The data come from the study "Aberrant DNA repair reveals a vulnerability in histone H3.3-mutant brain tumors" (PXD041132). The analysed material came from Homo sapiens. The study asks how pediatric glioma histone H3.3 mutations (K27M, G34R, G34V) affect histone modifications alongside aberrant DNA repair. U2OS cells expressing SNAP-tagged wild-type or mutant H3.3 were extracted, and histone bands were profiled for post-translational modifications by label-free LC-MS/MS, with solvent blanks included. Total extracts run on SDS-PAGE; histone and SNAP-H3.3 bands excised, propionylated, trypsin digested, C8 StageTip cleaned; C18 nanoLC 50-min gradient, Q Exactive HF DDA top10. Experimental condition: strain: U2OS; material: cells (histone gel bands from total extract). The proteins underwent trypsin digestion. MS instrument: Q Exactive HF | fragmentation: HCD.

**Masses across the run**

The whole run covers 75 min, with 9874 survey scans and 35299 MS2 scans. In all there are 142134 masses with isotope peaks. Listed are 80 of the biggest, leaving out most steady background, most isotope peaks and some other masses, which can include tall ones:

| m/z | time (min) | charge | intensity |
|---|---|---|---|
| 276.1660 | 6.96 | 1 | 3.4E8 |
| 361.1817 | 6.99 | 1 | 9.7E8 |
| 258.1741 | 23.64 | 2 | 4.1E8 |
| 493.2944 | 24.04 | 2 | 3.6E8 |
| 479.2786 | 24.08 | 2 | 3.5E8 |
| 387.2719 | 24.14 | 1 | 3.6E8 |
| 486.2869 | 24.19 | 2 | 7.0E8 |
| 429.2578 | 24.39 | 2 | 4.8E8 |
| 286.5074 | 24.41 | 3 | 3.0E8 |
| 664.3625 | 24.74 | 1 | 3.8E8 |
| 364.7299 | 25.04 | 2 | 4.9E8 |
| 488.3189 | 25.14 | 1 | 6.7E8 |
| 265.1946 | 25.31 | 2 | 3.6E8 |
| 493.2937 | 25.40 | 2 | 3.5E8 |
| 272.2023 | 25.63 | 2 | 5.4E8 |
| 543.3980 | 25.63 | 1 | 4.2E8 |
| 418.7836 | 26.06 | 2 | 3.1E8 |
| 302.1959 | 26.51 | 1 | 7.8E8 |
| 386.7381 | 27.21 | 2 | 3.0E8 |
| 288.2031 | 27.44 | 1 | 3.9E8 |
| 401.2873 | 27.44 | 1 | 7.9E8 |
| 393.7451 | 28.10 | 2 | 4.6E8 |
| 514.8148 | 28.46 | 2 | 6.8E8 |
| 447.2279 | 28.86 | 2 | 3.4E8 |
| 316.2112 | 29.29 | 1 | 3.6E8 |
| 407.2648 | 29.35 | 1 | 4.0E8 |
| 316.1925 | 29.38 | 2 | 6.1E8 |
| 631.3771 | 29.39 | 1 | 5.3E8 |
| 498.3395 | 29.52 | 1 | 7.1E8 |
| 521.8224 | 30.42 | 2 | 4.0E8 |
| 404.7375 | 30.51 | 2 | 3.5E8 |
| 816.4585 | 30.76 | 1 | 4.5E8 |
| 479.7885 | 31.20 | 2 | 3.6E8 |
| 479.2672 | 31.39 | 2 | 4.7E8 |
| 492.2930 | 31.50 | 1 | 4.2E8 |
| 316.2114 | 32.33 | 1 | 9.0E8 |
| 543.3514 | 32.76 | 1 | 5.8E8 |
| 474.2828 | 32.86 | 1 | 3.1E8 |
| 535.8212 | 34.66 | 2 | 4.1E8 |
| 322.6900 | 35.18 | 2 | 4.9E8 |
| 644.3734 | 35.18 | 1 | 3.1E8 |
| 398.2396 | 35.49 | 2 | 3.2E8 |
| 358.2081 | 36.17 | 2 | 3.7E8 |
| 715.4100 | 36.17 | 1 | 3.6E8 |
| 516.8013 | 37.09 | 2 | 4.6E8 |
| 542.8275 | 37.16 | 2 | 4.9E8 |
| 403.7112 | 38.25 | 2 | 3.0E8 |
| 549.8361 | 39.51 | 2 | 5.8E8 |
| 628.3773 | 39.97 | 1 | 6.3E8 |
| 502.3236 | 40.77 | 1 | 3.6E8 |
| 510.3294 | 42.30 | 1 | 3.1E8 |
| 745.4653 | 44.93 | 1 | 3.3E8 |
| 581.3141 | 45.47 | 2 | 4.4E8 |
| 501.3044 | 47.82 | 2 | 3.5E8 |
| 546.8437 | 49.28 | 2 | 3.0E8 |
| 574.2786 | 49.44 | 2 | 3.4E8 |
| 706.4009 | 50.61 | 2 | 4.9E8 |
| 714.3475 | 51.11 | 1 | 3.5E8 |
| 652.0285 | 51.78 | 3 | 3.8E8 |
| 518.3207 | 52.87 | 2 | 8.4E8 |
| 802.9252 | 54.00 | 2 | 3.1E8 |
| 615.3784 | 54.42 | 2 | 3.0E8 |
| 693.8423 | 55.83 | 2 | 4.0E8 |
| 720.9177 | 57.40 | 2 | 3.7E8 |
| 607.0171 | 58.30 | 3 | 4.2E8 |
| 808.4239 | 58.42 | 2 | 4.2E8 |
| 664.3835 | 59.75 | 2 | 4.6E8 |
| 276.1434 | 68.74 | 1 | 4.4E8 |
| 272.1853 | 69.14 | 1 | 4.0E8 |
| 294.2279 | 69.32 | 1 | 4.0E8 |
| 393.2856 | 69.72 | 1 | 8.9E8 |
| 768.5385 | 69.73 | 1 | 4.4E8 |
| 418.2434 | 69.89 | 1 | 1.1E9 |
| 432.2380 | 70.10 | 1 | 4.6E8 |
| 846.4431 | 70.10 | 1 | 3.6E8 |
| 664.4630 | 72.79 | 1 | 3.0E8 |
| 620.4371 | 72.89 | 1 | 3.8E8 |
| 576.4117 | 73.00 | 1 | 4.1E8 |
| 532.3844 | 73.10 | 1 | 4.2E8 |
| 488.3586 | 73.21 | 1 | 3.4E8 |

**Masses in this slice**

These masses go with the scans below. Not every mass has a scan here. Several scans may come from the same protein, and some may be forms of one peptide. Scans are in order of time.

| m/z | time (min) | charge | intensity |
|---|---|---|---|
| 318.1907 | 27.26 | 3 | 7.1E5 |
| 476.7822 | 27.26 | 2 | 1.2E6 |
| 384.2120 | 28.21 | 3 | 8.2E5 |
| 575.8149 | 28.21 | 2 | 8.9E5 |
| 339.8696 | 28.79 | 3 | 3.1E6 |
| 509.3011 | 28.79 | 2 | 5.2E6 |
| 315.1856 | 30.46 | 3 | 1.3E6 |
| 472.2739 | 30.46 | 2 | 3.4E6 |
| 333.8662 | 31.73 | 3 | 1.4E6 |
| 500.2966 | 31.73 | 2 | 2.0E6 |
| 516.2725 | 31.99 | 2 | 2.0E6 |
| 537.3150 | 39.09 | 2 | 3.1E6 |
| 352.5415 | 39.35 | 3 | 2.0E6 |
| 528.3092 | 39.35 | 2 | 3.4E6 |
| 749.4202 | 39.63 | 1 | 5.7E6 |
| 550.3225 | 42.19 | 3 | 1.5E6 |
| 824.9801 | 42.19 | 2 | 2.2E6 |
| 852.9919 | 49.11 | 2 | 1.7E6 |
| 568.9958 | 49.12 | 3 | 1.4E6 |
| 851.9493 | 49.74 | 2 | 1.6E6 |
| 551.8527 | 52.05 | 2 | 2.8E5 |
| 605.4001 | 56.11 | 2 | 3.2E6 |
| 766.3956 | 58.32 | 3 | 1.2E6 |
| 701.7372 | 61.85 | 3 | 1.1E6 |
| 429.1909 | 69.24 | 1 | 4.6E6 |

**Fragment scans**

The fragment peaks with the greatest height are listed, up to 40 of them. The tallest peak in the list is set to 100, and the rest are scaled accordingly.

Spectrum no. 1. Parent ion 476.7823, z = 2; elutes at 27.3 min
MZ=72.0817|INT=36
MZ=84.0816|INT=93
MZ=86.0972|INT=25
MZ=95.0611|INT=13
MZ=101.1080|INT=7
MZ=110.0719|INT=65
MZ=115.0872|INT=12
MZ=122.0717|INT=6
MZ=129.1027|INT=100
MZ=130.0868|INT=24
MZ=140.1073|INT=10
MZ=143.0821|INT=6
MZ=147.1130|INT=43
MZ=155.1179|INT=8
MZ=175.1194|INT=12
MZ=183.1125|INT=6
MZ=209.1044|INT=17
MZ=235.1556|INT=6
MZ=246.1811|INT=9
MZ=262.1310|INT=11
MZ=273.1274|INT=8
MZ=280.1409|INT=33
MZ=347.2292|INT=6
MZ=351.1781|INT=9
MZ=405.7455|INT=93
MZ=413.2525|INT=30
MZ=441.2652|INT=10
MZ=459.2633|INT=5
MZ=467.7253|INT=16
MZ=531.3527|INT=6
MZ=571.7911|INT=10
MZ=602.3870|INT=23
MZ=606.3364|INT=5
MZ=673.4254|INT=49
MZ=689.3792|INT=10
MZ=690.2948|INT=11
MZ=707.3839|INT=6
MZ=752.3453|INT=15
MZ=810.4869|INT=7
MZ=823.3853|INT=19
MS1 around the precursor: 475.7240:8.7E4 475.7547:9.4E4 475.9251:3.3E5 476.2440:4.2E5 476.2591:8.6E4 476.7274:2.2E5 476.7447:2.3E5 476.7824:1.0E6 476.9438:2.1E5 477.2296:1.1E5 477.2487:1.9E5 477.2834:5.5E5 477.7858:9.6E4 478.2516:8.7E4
Match: AAHAAK(prop)TVK [0.90]
From: Phosphatidylinositol 5-phosphate 4-kinase type-2 gamma (PIP4K2C, Q8TBX8) (or a close relative)
Assigned peaks: 72.0817 immonium V, 84.0816 immonium K-NH3, 101.1080 immonium K, 110.0719 immonium H, 115.0872 a2, 129.1027 y1-H2O, 130.0868 y1-NH3, 143.0821 b2, 147.1130 y1, 209.1044 internal AH, 246.1811 y2, 262.1310 b3-H2O, 280.1409 b3, 347.2292 y3, 351.1781 b4, 405.7455 y7++, 441.2652 y8++, 531.3527 y4, 602.3870 y5, 606.3364 b6, 673.4254 y6, 689.3792 b7-H2O, 707.3839 b7, 810.4869 y7

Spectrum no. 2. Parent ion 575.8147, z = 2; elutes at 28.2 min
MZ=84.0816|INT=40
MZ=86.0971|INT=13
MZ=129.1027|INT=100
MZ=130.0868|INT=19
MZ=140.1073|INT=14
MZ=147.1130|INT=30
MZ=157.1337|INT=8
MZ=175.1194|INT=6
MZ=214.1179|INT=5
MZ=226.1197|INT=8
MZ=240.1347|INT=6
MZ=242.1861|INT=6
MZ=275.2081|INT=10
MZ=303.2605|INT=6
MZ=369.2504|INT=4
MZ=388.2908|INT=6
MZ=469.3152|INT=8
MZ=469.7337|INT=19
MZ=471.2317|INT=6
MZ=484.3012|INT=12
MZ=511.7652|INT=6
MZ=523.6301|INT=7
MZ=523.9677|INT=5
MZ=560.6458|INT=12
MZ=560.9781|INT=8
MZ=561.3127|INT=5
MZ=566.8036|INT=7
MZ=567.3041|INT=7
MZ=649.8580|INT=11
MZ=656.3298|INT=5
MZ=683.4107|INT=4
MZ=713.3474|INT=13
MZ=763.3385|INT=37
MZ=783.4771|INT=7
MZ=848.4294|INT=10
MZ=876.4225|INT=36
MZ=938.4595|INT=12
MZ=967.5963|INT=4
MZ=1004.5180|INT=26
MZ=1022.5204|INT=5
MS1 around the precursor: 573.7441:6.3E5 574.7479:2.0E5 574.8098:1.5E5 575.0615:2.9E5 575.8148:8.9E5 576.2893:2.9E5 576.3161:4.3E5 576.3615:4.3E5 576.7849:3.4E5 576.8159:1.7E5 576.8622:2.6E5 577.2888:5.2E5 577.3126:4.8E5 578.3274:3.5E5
Match: AQRDYELKK [0.99]
From: Flotillin-1 (FLOT1, O75955)
Assigned peaks: 84.0816 immonium K-NH3, 86.0971 immonium L/I, 129.1027 y1-H2O, 130.0868 y1-NH3, 147.1130 y1, 275.2081 y2, 388.2908 y3, 471.2317 b4, 567.3041 prec-NH3++, 763.3385 b6, 848.4294 a7, 876.4225 b7, 1004.5180 b8

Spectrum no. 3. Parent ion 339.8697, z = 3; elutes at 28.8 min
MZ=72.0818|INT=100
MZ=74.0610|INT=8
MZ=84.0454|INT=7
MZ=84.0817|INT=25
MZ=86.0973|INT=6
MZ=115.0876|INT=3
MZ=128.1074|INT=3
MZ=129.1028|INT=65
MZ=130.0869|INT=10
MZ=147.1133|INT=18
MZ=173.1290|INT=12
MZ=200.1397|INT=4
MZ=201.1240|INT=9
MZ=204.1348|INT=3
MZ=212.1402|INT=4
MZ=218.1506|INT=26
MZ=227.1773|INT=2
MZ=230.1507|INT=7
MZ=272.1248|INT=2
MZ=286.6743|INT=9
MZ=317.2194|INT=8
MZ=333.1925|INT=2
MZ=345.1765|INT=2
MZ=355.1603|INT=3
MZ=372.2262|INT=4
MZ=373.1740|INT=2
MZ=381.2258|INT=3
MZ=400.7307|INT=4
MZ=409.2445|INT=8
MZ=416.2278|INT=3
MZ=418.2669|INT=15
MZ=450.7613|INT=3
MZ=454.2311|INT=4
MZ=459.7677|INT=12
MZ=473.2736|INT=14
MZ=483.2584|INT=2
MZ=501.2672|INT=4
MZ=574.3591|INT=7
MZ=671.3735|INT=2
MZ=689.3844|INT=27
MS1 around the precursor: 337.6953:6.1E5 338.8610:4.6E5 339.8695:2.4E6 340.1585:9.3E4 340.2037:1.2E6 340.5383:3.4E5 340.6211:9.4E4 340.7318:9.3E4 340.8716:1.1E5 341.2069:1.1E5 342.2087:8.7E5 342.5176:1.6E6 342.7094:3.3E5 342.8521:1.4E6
Match: VTKDGVTVAK [0.99]
From: 60 kDa heat shock protein, mitochondrial (HSPD1, P10809)
Assigned peaks: 72.0818 immonium V, 74.0610 y1++, 84.0817 immonium K-NH3, 129.1028 y1-H2O, 130.0869 y1-NH3, 147.1133 y1, 173.1290 a2, 200.1397 y2-H2O, 201.1240 b2, 212.1402 internal TK-H2O, 218.1506 y2, 230.1507 internal TK, 272.1248 internal DGV, 317.2194 y3, 345.1765 internal TKD, 373.1740 internal DGVT, 400.7307 b8++, 409.2445 y8++, 418.2669 y4, 450.7613 y9-H2O++, 459.7677 y9++, 473.2736 a5, 483.2584 b5-H2O, 501.2672 b5, 574.3591 y6, 671.3735 y7-H2O, 689.3844 y7

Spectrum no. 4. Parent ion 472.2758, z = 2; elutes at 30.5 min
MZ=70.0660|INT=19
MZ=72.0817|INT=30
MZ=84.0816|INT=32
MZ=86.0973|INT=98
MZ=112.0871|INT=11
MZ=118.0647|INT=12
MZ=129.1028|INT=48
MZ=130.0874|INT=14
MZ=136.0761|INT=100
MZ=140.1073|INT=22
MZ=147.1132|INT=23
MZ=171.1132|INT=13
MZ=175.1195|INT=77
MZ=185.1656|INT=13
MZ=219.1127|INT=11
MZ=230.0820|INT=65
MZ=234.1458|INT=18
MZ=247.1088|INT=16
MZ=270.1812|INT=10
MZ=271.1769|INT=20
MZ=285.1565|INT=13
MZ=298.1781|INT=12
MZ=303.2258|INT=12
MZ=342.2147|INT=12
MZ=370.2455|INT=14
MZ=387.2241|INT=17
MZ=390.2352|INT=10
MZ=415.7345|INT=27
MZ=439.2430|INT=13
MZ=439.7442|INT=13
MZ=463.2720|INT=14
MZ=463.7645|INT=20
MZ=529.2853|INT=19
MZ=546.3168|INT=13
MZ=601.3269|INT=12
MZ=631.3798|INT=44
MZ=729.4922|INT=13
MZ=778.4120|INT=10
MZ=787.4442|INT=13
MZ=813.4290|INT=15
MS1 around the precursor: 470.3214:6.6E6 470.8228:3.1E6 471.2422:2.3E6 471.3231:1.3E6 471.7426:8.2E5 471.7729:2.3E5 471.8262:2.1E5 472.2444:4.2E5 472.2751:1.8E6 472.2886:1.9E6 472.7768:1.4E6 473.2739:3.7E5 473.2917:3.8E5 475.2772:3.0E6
Match: LGGGLGGTRR [0.99]
From: U1 small nuclear ribonucleoprotein 70 kDa (SNRNP70, P08621)
Assigned peaks: 86.0973 immonium L/I, 112.0871 immonium R-NH3, 171.1132 b2, 175.1195 y1, 285.1565 b4, 387.2241 y8++, 415.7345 y9++, 463.2720 prec-H2O++, 463.7645 prec-NH3++, 529.2853 y5-NH3, 546.3168 y5, 813.4290 y9-NH3

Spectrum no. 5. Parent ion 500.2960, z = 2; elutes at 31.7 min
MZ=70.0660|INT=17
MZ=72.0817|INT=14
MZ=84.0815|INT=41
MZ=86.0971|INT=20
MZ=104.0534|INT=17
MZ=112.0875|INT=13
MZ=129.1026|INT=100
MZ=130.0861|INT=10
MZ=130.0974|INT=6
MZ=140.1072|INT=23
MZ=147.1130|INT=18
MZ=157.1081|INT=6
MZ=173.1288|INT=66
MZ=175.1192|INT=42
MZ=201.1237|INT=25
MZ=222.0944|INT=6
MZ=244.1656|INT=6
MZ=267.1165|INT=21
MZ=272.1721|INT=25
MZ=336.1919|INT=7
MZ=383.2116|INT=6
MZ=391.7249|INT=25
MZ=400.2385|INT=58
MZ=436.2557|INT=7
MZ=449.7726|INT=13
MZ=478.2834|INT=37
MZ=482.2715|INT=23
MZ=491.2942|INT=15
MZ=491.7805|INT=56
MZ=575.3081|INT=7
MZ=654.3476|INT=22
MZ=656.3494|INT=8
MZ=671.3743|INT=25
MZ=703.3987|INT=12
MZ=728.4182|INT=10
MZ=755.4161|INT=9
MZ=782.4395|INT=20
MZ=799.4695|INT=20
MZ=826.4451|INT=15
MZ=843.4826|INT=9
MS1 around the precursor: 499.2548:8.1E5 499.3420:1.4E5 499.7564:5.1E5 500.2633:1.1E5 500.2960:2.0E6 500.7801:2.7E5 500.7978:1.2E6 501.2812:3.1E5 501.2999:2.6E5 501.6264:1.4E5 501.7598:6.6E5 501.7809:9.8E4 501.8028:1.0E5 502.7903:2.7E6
Match: TVKGWRPR [0.99]
From: U1 small nuclear ribonucleoprotein 70 kDa (SNRNP70, P08621)
Assigned peaks: 70.0660 immonium P, 72.0817 immonium V, 84.0815 immonium K-NH3, 112.0875 immonium R-NH3, 157.1081 y1-H2O, 173.1288 a2, 175.1192 y1, 201.1237 b2, 272.1721 y2, 336.1919 y5++, 391.7249 y6-NH3++, 400.2385 y6++, 449.7726 y7++, 491.2942 prec-H2O++, 491.7805 prec-NH3++, 654.3476 y5-NH3, 671.3743 y5, 728.4182 b6, 782.4395 y6-NH3, 799.4695 y6

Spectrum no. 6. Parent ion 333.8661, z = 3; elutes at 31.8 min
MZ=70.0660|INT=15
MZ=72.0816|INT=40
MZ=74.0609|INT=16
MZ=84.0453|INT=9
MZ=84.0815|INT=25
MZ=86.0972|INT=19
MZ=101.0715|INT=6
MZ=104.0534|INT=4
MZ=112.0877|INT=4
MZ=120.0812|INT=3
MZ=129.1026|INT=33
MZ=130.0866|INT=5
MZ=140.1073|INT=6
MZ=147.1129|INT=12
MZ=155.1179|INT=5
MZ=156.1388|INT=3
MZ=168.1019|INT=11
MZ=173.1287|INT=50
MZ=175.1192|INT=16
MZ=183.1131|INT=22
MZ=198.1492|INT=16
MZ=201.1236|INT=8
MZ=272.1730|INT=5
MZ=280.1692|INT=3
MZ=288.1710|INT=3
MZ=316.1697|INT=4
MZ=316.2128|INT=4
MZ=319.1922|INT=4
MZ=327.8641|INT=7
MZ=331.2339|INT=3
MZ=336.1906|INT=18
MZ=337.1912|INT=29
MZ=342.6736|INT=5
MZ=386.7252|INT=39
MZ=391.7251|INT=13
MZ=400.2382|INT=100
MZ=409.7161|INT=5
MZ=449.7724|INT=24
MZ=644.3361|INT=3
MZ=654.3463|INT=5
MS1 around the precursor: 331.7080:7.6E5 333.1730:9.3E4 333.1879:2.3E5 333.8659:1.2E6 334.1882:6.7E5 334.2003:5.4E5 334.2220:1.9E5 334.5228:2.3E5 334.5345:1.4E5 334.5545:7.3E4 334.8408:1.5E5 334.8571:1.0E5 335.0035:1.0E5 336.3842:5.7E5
The same neutral mass as scan 5, in a different charge state and at about the same time. Shared peaks include that scan's b2, y1, y2, y5++, y6++ and y7++.
Match: TVKGWRPR [0.98]
From: U1 small nuclear ribonucleoprotein 70 kDa (SNRNP70, P08621)
Assigned peaks: 70.0660 immonium P, 72.0816 immonium V, 74.0609 a1, 84.0815 immonium K-NH3, 112.0877 immonium R-NH3, 173.1287 a2, 175.1192 y1, 183.1131 b2-H2O, 201.1236 b2, 272.1730 y2, 327.8641 prec-H2O+++, 336.1906 y5++, 391.7251 y6-NH3++, 400.2382 y6++, 449.7724 y7++, 654.3463 y5-NH3

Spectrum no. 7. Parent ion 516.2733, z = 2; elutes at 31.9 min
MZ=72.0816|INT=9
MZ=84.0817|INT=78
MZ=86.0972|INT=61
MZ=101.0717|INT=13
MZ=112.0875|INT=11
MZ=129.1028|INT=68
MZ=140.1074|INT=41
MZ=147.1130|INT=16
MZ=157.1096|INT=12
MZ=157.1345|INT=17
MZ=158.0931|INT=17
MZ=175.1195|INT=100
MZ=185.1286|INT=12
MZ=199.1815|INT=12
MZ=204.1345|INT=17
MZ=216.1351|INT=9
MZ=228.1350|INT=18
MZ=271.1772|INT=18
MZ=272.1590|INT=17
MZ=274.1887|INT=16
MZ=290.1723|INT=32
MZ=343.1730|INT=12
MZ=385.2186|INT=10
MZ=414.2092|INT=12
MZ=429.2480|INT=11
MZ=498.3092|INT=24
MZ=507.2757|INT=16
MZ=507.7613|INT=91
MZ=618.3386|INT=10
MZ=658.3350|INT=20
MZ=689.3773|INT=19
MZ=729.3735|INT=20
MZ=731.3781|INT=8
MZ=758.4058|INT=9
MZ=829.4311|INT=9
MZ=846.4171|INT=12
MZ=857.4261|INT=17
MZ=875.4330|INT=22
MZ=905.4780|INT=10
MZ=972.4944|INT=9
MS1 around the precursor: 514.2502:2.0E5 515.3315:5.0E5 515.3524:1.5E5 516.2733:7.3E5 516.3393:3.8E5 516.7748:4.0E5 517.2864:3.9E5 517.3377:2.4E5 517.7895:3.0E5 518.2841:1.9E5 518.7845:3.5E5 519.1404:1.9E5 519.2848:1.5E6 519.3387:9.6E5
Match: RGEAPFAQR [0.99]
From: Cytochrome c oxidase assembly factor 3 homolog, mitochondrial (COA3, Q9Y2R0)
Assigned peaks: 101.0717 immonium Q, 112.0875 immonium R-NH3, 157.1096 y1-H2O, 158.0931 y1-NH3, 175.1195 y1, 343.1730 b3, 414.2092 b4, 507.2757 prec-H2O++, 507.7613 prec-NH3++, 618.3386 y5, 658.3350 b6, 689.3773 y6, 729.3735 b7, 829.4311 a8, 857.4261 b8, 875.4330 y8

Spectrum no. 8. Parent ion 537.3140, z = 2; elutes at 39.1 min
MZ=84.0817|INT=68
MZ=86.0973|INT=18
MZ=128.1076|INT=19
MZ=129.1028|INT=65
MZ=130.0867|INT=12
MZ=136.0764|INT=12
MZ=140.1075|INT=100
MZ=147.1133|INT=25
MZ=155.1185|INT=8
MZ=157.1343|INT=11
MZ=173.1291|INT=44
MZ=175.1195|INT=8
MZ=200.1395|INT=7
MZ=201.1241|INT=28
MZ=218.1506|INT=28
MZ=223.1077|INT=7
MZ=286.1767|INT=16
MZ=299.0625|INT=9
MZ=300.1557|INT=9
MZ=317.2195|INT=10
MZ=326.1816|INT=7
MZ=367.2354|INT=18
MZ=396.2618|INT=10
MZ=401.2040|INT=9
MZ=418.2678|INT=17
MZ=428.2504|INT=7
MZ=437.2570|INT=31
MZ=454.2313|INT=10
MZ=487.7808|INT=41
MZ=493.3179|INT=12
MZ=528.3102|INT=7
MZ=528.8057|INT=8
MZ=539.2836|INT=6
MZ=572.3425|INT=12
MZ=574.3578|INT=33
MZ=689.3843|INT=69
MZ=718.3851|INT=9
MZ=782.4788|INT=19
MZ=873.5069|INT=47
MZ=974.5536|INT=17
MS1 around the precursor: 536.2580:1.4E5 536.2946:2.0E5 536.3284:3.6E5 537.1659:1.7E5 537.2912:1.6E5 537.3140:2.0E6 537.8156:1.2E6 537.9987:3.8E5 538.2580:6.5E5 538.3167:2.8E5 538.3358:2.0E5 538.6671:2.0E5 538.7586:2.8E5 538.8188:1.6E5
Compared with scan 3, the neutral mass is about 56.03 Da heavier. Shared peaks include that scan's b2, y1, y2, y3, y4, y6 and y7. Moved by the same mass, divided by the ion's charge: that scan's y8++ to 437.2570, y9++ to 487.7808.
Match: VTK(prop)DGVTVAK [0.90]
From: 60 kDa heat shock protein, mitochondrial (HSPD1, P10809)
Assigned peaks: 84.0817 immonium K-NH3, 129.1028 y1-H2O, 130.0867 y1-NH3, 147.1133 y1, 173.1291 a2, 200.1395 y2-H2O, 201.1241 b2, 218.1506 y2, 286.1767 internal TK(prop), 300.1557 internal K(prop)D, 317.2195 y3, 367.2354 b3-H2O, 401.2040 internal TK(prop)D, 418.2678 y4, 428.2504 y8-H2O++, 437.2570 y8++, 487.7808 y9++, 528.3102 prec-H2O++, 528.8057 prec-NH3++, 539.2836 b5-H2O, 574.3578 y6, 689.3843 y7, 873.5069 y8, 974.5536 y9

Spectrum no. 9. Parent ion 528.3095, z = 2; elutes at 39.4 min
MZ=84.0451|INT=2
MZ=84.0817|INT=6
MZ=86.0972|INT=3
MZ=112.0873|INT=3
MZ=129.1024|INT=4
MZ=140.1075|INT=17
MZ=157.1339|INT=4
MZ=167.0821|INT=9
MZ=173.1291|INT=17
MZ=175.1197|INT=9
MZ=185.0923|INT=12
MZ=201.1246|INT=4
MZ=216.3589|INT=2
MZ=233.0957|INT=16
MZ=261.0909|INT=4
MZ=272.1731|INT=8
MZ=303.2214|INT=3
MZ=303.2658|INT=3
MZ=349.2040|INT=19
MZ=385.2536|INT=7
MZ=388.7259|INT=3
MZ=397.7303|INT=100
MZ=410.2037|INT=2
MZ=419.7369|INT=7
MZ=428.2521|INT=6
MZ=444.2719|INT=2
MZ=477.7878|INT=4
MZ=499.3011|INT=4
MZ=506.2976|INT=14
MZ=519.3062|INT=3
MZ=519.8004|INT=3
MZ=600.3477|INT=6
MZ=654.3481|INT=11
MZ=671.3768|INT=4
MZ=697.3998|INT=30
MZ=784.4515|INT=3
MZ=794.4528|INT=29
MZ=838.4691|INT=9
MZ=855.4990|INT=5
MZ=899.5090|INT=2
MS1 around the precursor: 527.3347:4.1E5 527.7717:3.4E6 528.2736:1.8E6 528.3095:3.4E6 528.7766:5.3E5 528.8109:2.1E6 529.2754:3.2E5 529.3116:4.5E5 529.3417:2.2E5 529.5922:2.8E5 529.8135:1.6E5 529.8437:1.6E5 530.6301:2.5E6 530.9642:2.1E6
Against scan 5, the neutral mass is about 56.03 Da heavier. The peaks in common include that scan's b2, y1, y2 and y5. Moved by the same mass, divided by the ion's charge: that scan's b6 to 784.4515, y6 to 855.4990, y6++ to 428.2521, y7++ to 477.7878.
Match: TVK(prop)GWRPR [0.90]
From: U1 small nuclear ribonucleoprotein 70 kDa (SNRNP70, P08621)
Assigned peaks: 112.0873 immonium R-NH3, 173.1291 a2, 175.1197 y1, 201.1246 b2, 272.1731 y2, 419.7369 y6-NH3++, 428.2521 y6++, 477.7878 y7++, 519.3062 prec-H2O++, 519.8004 prec-NH3++, 654.3481 y5-NH3, 671.3768 y5, 784.4515 b6, 838.4691 y6-NH3, 855.4990 y6

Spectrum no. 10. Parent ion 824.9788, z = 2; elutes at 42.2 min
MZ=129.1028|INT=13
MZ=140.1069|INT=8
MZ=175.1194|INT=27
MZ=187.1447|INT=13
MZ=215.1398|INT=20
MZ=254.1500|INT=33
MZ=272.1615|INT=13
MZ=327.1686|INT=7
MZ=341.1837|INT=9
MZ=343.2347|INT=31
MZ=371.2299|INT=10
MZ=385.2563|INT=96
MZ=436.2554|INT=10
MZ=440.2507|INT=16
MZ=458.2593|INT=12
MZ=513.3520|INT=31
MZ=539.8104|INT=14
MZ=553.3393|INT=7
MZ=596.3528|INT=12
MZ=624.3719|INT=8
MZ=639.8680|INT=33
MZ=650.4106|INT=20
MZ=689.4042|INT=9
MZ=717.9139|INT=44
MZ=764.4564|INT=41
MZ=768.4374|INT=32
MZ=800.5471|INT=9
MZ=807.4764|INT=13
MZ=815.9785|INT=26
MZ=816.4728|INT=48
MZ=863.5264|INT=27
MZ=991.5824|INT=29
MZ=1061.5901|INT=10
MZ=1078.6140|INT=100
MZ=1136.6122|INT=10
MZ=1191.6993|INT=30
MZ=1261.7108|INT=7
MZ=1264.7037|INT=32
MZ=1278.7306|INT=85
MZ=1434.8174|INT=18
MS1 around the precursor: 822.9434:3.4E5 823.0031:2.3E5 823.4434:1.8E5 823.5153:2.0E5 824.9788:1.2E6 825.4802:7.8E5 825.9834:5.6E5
Match: LTGVSISQVNHKPLR [0.99]
From: Flotillin-1 (FLOT1, O75955)
Assigned peaks: 175.1194 y1, 187.1447 a2, 215.1398 b2, 254.1500 b3-H2O, 272.1615 b3, 343.2347 a4, 371.2299 b4, 385.2563 y3, 440.2507 b5-H2O, 458.2593 b5, 513.3520 y4, 539.8104 y9++, 553.3393 b6-H2O, 596.3528 y10++, 639.8680 y11++, 650.4106 y5, 689.4042 y12++, 717.9139 y13++, 764.4564 y6, 768.4374 y14++, 815.9785 prec-H2O++, 816.4728 prec-NH3++, 863.5264 y7, 991.5824 y8, 1061.5901 y9-NH3, 1078.6140 y9, 1136.6122 b11, 1191.6993 y10, 1261.7108 y11-NH3, 1264.7037 b12, 1278.7306 y11, 1434.8174 y13

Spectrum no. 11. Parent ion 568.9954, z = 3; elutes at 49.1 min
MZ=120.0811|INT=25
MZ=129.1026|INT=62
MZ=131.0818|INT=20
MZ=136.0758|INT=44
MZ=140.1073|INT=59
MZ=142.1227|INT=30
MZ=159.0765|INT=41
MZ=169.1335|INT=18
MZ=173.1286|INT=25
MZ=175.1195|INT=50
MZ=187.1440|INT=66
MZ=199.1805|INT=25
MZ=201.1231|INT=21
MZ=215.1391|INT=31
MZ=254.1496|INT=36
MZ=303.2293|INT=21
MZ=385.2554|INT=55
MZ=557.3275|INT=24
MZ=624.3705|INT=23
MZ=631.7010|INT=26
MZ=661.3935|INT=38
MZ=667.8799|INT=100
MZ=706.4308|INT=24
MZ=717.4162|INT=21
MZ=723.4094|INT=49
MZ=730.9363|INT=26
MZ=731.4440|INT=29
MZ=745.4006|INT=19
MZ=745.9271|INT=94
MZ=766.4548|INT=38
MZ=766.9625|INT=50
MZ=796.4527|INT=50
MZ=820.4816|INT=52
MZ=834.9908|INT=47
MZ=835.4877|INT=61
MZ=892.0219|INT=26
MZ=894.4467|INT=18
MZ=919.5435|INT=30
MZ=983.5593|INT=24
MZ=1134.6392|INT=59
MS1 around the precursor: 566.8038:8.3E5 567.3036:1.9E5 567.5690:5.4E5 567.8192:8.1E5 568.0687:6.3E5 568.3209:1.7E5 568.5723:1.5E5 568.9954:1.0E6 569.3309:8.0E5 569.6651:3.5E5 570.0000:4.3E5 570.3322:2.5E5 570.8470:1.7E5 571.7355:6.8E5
Relative to scan 10, the neutral mass is about 56.02 Da heavier. The peaks in common include that scan's b2, y1 and y3. Shifted by that mass, divided by the ion's charge: that scan's y5 to 706.4308, y6 to 820.4816, y7 to 919.5435, y9 to 1134.6392, y10++ to 624.3705.
Match: LTGVSISQVNHK(prop)PLR [0.85]; alternatively none of these [0.15]
From: Flotillin-1 (FLOT1, O75955)
Assigned peaks: 131.0818 internal TG-CO, 159.0765 internal TG, 173.1286 internal SI-CO, 175.1195 y1, 187.1440 a2, 201.1231 internal SI, 215.1391 b2, 254.1496 b3-H2O, 385.2554 y3, 624.3705 y10++, 667.8799 y11++, 706.4308 y5, 717.4162 y12++, 745.9271 y13++, 796.4527 y14++, 820.4816 y6, 919.5435 y7, 1134.6392 y9

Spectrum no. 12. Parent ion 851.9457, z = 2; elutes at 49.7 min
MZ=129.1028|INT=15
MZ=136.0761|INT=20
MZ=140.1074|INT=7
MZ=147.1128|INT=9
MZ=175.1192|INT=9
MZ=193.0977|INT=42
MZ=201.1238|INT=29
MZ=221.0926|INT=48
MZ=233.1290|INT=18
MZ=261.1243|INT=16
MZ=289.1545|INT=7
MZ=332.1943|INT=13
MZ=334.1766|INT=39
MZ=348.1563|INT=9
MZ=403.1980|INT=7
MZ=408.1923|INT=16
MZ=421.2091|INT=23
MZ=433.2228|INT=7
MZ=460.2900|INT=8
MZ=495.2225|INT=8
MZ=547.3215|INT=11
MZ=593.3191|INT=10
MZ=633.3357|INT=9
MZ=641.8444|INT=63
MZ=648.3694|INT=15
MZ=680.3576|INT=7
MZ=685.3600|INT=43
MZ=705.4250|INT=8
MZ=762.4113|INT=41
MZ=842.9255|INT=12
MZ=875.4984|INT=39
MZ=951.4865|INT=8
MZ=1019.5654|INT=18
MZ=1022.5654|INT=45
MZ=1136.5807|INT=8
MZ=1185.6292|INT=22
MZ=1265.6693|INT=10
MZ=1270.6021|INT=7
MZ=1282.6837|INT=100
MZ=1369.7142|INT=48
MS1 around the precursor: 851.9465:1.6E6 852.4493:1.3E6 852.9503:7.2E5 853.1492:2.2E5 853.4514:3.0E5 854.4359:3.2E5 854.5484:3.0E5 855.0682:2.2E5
Match: GYISPYFINTSKGQK [0.99]
From: 60 kDa heat shock protein, mitochondrial (HSPD1, P10809)
Assigned peaks: 129.1028 y1-H2O, 136.0761 immonium Y, 147.1128 y1, 193.0977 a2, 201.1238 internal IS, 221.0926 b2, 233.1290 internal PY-CO, 261.1243 internal PY, 332.1943 y3, 334.1766 b3, 348.1563 internal SPY, 403.1980 b4-H2O, 408.1923 internal PYF, 421.2091 b4, 460.2900 y4, 495.2225 internal SPYF, 547.3215 y5, 593.3191 y10++, 633.3357 y11-NH3++, 641.8444 y11++, 648.3694 y6, 685.3600 y12++, 762.4113 y7, 875.4984 y8, 1022.5654 y9, 1185.6292 y10, 1282.6837 y11, 1369.7142 y12

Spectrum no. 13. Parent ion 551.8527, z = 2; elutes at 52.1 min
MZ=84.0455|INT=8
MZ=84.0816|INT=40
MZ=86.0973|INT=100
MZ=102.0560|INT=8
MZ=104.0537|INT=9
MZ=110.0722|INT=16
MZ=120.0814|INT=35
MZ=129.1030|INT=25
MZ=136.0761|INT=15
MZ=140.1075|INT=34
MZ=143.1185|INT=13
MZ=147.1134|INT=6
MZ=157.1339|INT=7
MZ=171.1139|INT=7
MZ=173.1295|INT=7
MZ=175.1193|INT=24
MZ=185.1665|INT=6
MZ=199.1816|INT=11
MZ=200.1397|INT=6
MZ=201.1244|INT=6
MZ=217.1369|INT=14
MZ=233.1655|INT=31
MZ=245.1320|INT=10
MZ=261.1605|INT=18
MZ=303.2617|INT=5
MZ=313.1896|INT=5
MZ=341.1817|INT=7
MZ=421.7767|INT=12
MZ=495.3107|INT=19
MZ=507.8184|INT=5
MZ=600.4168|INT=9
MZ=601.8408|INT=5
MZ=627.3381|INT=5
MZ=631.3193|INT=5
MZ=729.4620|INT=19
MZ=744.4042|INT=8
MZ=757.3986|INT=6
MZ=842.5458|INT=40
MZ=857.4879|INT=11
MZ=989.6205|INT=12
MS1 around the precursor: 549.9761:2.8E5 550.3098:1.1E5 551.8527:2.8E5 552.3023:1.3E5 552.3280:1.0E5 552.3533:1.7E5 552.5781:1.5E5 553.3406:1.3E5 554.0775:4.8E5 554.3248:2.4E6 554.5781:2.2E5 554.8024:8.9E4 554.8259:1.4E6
Match: IFLEKLK(prop)R [0.55]; alternatively IFLEK(prop)LKR [0.35]
Same sequence; the site is what is uncertain.
From: Phosphatidylinositol 5-phosphate 4-kinase type-2 gamma (PIP4K2C, Q8TBX8)
Assigned peaks (first sequence): 84.0455 immonium E-H2O, 84.0816 immonium K-NH3, 86.0973 immonium L/I, 102.0560 immonium E, 120.0814 immonium F, 175.1193 y1, 233.1655 a2, 261.1605 b2, 421.7767 y6++, 495.3107 y7++, 600.4168 y4, 729.4620 y5, 842.5458 y6, 989.6205 y7

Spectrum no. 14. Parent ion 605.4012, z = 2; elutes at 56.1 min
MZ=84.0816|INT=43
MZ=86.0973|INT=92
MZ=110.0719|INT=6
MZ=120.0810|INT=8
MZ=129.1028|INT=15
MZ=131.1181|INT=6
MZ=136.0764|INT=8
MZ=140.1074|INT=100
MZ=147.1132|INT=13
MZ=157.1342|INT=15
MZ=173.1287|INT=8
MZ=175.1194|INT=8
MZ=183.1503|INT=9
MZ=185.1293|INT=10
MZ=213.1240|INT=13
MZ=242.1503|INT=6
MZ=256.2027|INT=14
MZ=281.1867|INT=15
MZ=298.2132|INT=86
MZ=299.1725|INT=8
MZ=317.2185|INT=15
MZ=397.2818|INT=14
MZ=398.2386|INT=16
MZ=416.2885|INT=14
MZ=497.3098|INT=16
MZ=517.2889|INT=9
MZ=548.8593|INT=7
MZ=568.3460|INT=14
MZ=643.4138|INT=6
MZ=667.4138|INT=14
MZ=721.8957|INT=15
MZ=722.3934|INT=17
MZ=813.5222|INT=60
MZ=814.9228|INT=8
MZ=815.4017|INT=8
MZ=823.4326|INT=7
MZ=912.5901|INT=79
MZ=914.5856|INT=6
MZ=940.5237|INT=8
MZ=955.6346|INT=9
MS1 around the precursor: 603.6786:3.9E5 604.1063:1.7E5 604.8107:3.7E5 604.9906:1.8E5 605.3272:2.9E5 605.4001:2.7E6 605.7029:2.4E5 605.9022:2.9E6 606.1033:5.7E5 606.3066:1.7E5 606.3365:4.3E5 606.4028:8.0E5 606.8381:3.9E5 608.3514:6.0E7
Match: LK(prop)VGLQVVAVK [0.90]
From: 60 kDa heat shock protein, mitochondrial (HSPD1, P10809)
Assigned peaks: 84.0816 immonium K-NH3, 86.0973 immonium L/I, 129.1028 y1-H2O, 147.1132 y1, 242.1503 internal LQ, 281.1867 b2-NH3, 298.2132 b2, 299.1725 internal GLQ, 317.2185 y3, 397.2818 b3, 398.2386 internal VGLQ, 416.2885 y4, 548.8593 y10++, 643.4138 y6, 813.5222 y8, 912.5901 y9

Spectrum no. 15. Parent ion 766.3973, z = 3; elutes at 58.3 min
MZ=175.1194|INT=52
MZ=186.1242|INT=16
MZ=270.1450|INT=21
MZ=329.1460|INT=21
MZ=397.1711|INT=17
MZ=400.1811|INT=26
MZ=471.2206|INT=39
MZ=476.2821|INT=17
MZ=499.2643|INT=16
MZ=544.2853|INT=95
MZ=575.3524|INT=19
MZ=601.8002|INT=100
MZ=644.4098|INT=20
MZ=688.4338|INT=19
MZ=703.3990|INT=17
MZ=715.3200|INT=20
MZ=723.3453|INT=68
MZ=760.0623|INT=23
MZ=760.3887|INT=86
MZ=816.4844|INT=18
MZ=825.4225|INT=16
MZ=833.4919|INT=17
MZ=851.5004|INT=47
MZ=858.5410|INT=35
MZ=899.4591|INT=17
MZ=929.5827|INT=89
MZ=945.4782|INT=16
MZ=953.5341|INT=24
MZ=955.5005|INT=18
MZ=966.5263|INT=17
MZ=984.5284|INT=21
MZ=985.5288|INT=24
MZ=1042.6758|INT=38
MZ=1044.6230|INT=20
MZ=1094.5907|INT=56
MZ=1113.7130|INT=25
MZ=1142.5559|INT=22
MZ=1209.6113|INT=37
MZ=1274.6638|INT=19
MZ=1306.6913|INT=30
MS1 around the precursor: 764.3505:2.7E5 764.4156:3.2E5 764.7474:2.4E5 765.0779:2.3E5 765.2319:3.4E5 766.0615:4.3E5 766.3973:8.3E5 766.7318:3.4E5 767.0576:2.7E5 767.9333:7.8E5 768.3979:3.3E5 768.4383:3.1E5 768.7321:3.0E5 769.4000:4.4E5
Match: NLRDRFGIDDQDYLVSLTR at M+1 [0.99]
From: Phosphatidylinositol 5-phosphate 4-kinase type-2 gamma (PIP4K2C, Q8TBX8)
Assigned peaks: 175.1194 y1, 186.1242 y3-H2O++, 476.2821 y4, 499.2643 b4, 544.2853 b9++, 575.3524 y5, 601.8002 b10++, 688.4338 y6, 723.3453 b12++, 760.0623 prec-H2O+++, 760.3887 prec-NH3+++, 833.4919 y7-H2O, 851.5004 y7, 899.4591 y15++, 955.5005 b8-NH3, 966.5263 y8, 1094.5907 y9, 1209.6113 y10

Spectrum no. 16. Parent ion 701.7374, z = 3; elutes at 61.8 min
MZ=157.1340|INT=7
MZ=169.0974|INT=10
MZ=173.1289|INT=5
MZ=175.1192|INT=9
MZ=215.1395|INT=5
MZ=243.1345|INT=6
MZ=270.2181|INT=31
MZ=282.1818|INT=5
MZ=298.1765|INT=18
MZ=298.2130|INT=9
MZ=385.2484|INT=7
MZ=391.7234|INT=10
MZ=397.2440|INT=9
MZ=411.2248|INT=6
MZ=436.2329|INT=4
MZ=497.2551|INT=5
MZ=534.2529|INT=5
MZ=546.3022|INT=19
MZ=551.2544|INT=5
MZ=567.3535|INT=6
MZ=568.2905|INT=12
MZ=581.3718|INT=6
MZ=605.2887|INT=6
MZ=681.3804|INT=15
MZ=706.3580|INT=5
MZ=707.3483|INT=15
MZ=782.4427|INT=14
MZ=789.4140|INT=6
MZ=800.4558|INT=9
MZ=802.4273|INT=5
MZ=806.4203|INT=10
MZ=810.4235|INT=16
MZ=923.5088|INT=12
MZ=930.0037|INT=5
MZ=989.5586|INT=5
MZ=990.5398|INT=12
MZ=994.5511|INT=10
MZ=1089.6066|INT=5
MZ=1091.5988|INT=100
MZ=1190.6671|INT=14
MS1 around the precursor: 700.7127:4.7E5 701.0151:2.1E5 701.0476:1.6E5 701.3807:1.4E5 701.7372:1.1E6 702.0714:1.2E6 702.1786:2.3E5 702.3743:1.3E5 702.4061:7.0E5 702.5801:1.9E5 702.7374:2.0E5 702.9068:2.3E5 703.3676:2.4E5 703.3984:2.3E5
Match: K(prop)ISSIQSIVPALEIANAHR [0.65]; alternatively (prop)-KISSIQSIVPALEIANAHR [0.25]
Same sequence; the site is what is uncertain.
From: 60 kDa heat shock protein, mitochondrial (HSPD1, P10809)
Assigned peaks (first sequence): 157.1340 a1, 169.0974 internal PA, 175.1192 y1, 215.1395 internal LE-CO, 243.1345 internal LE, 270.2181 a2, 282.1818 internal PAL, 298.2130 b2, 385.2484 b3, 391.7234 b7-H2O++, 397.2440 internal SIVP, 411.2248 internal PALE, 497.2551 y4, 546.3022 y10++, 567.3535 b5-H2O, 568.2905 y5, 681.3804 y6, 782.4427 b7-H2O, 800.4558 b7, 810.4235 y7, 923.5088 y8, 994.5511 y9, 1091.5988 y10, 1190.6671 y11

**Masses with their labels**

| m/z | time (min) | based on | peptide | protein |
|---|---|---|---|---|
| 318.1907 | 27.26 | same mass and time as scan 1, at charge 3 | AAHAAK(prop)TVK | PIP4K2C (or a close relative) |
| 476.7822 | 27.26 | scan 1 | AAHAAK(prop)TVK | PIP4K2C (or a close relative) |
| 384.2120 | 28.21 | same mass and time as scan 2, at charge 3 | AQRDYELKK | FLOT1 |
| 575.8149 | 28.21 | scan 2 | AQRDYELKK | FLOT1 |
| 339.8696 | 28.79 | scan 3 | VTKDGVTVAK | HSPD1 |
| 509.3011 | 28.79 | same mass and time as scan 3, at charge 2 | VTKDGVTVAK | HSPD1 |
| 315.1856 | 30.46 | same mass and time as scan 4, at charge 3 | LGGGLGGTRR | SNRNP70 |
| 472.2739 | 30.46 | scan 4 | LGGGLGGTRR | SNRNP70 |
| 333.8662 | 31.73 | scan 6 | TVKGWRPR | SNRNP70 |
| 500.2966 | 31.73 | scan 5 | TVKGWRPR | SNRNP70 |
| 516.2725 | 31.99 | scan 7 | RGEAPFAQR | COA3 |
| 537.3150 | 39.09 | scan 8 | VTK(prop)DGVTVAK | HSPD1 |
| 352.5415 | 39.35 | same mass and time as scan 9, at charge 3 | TVK(prop)GWRPR | SNRNP70 |
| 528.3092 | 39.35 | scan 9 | TVK(prop)GWRPR | SNRNP70 |
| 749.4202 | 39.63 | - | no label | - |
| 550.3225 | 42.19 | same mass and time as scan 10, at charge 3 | LTGVSISQVNHKPLR | FLOT1 |
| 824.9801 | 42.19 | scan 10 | LTGVSISQVNHKPLR | FLOT1 |
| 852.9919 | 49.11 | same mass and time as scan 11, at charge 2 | LTGVSISQVNHK(prop)PLR | FLOT1 |
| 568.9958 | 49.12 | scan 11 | LTGVSISQVNHK(prop)PLR | FLOT1 |
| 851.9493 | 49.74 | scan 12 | GYISPYFINTSKGQK | HSPD1 |
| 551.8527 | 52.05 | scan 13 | IFLEKLK(prop)R (site uncertain) | PIP4K2C |
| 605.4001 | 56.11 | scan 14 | LK(prop)VGLQVVAVK | HSPD1 |
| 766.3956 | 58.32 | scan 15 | NLRDRFGIDDQDYLVSLTR at M+1 | PIP4K2C |
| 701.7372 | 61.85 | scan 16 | K(prop)ISSIQSIVPALEIANAHR (site uncertain) | HSPD1 |
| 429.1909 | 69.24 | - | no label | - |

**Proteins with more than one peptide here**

- Scans 1, 13 and 15: 3 peptides of Phosphatidylinositol 5-phosphate 4-kinase type-2 gamma (PIP4K2C, Q8TBX8). These scans cover residues 110-128, 261-268 and 385-393 of its 421 residues. 1 of the peptides could also come from a close relative.
- Scans 2, 10 and 11: 2 peptides of Flotillin-1 (FLOT1, O75955). These scans cover residues 212-220 and 411-425 of its 427 residues.
- Scans 3, 8, 12, 14 and 16: 4 peptides of 60 kDa heat shock protein, mitochondrial (HSPD1, P10809). These scans cover residues 73-82, 222-236, 250-268 and 291-301 of its 573 residues.
- Scans 4, 5, 6 and 9: 2 peptides of U1 small nuclear ribonucleoprotein 70 kDa (SNRNP70, P08621). These scans cover residues 183-190 and 192-201 of its 437 residues.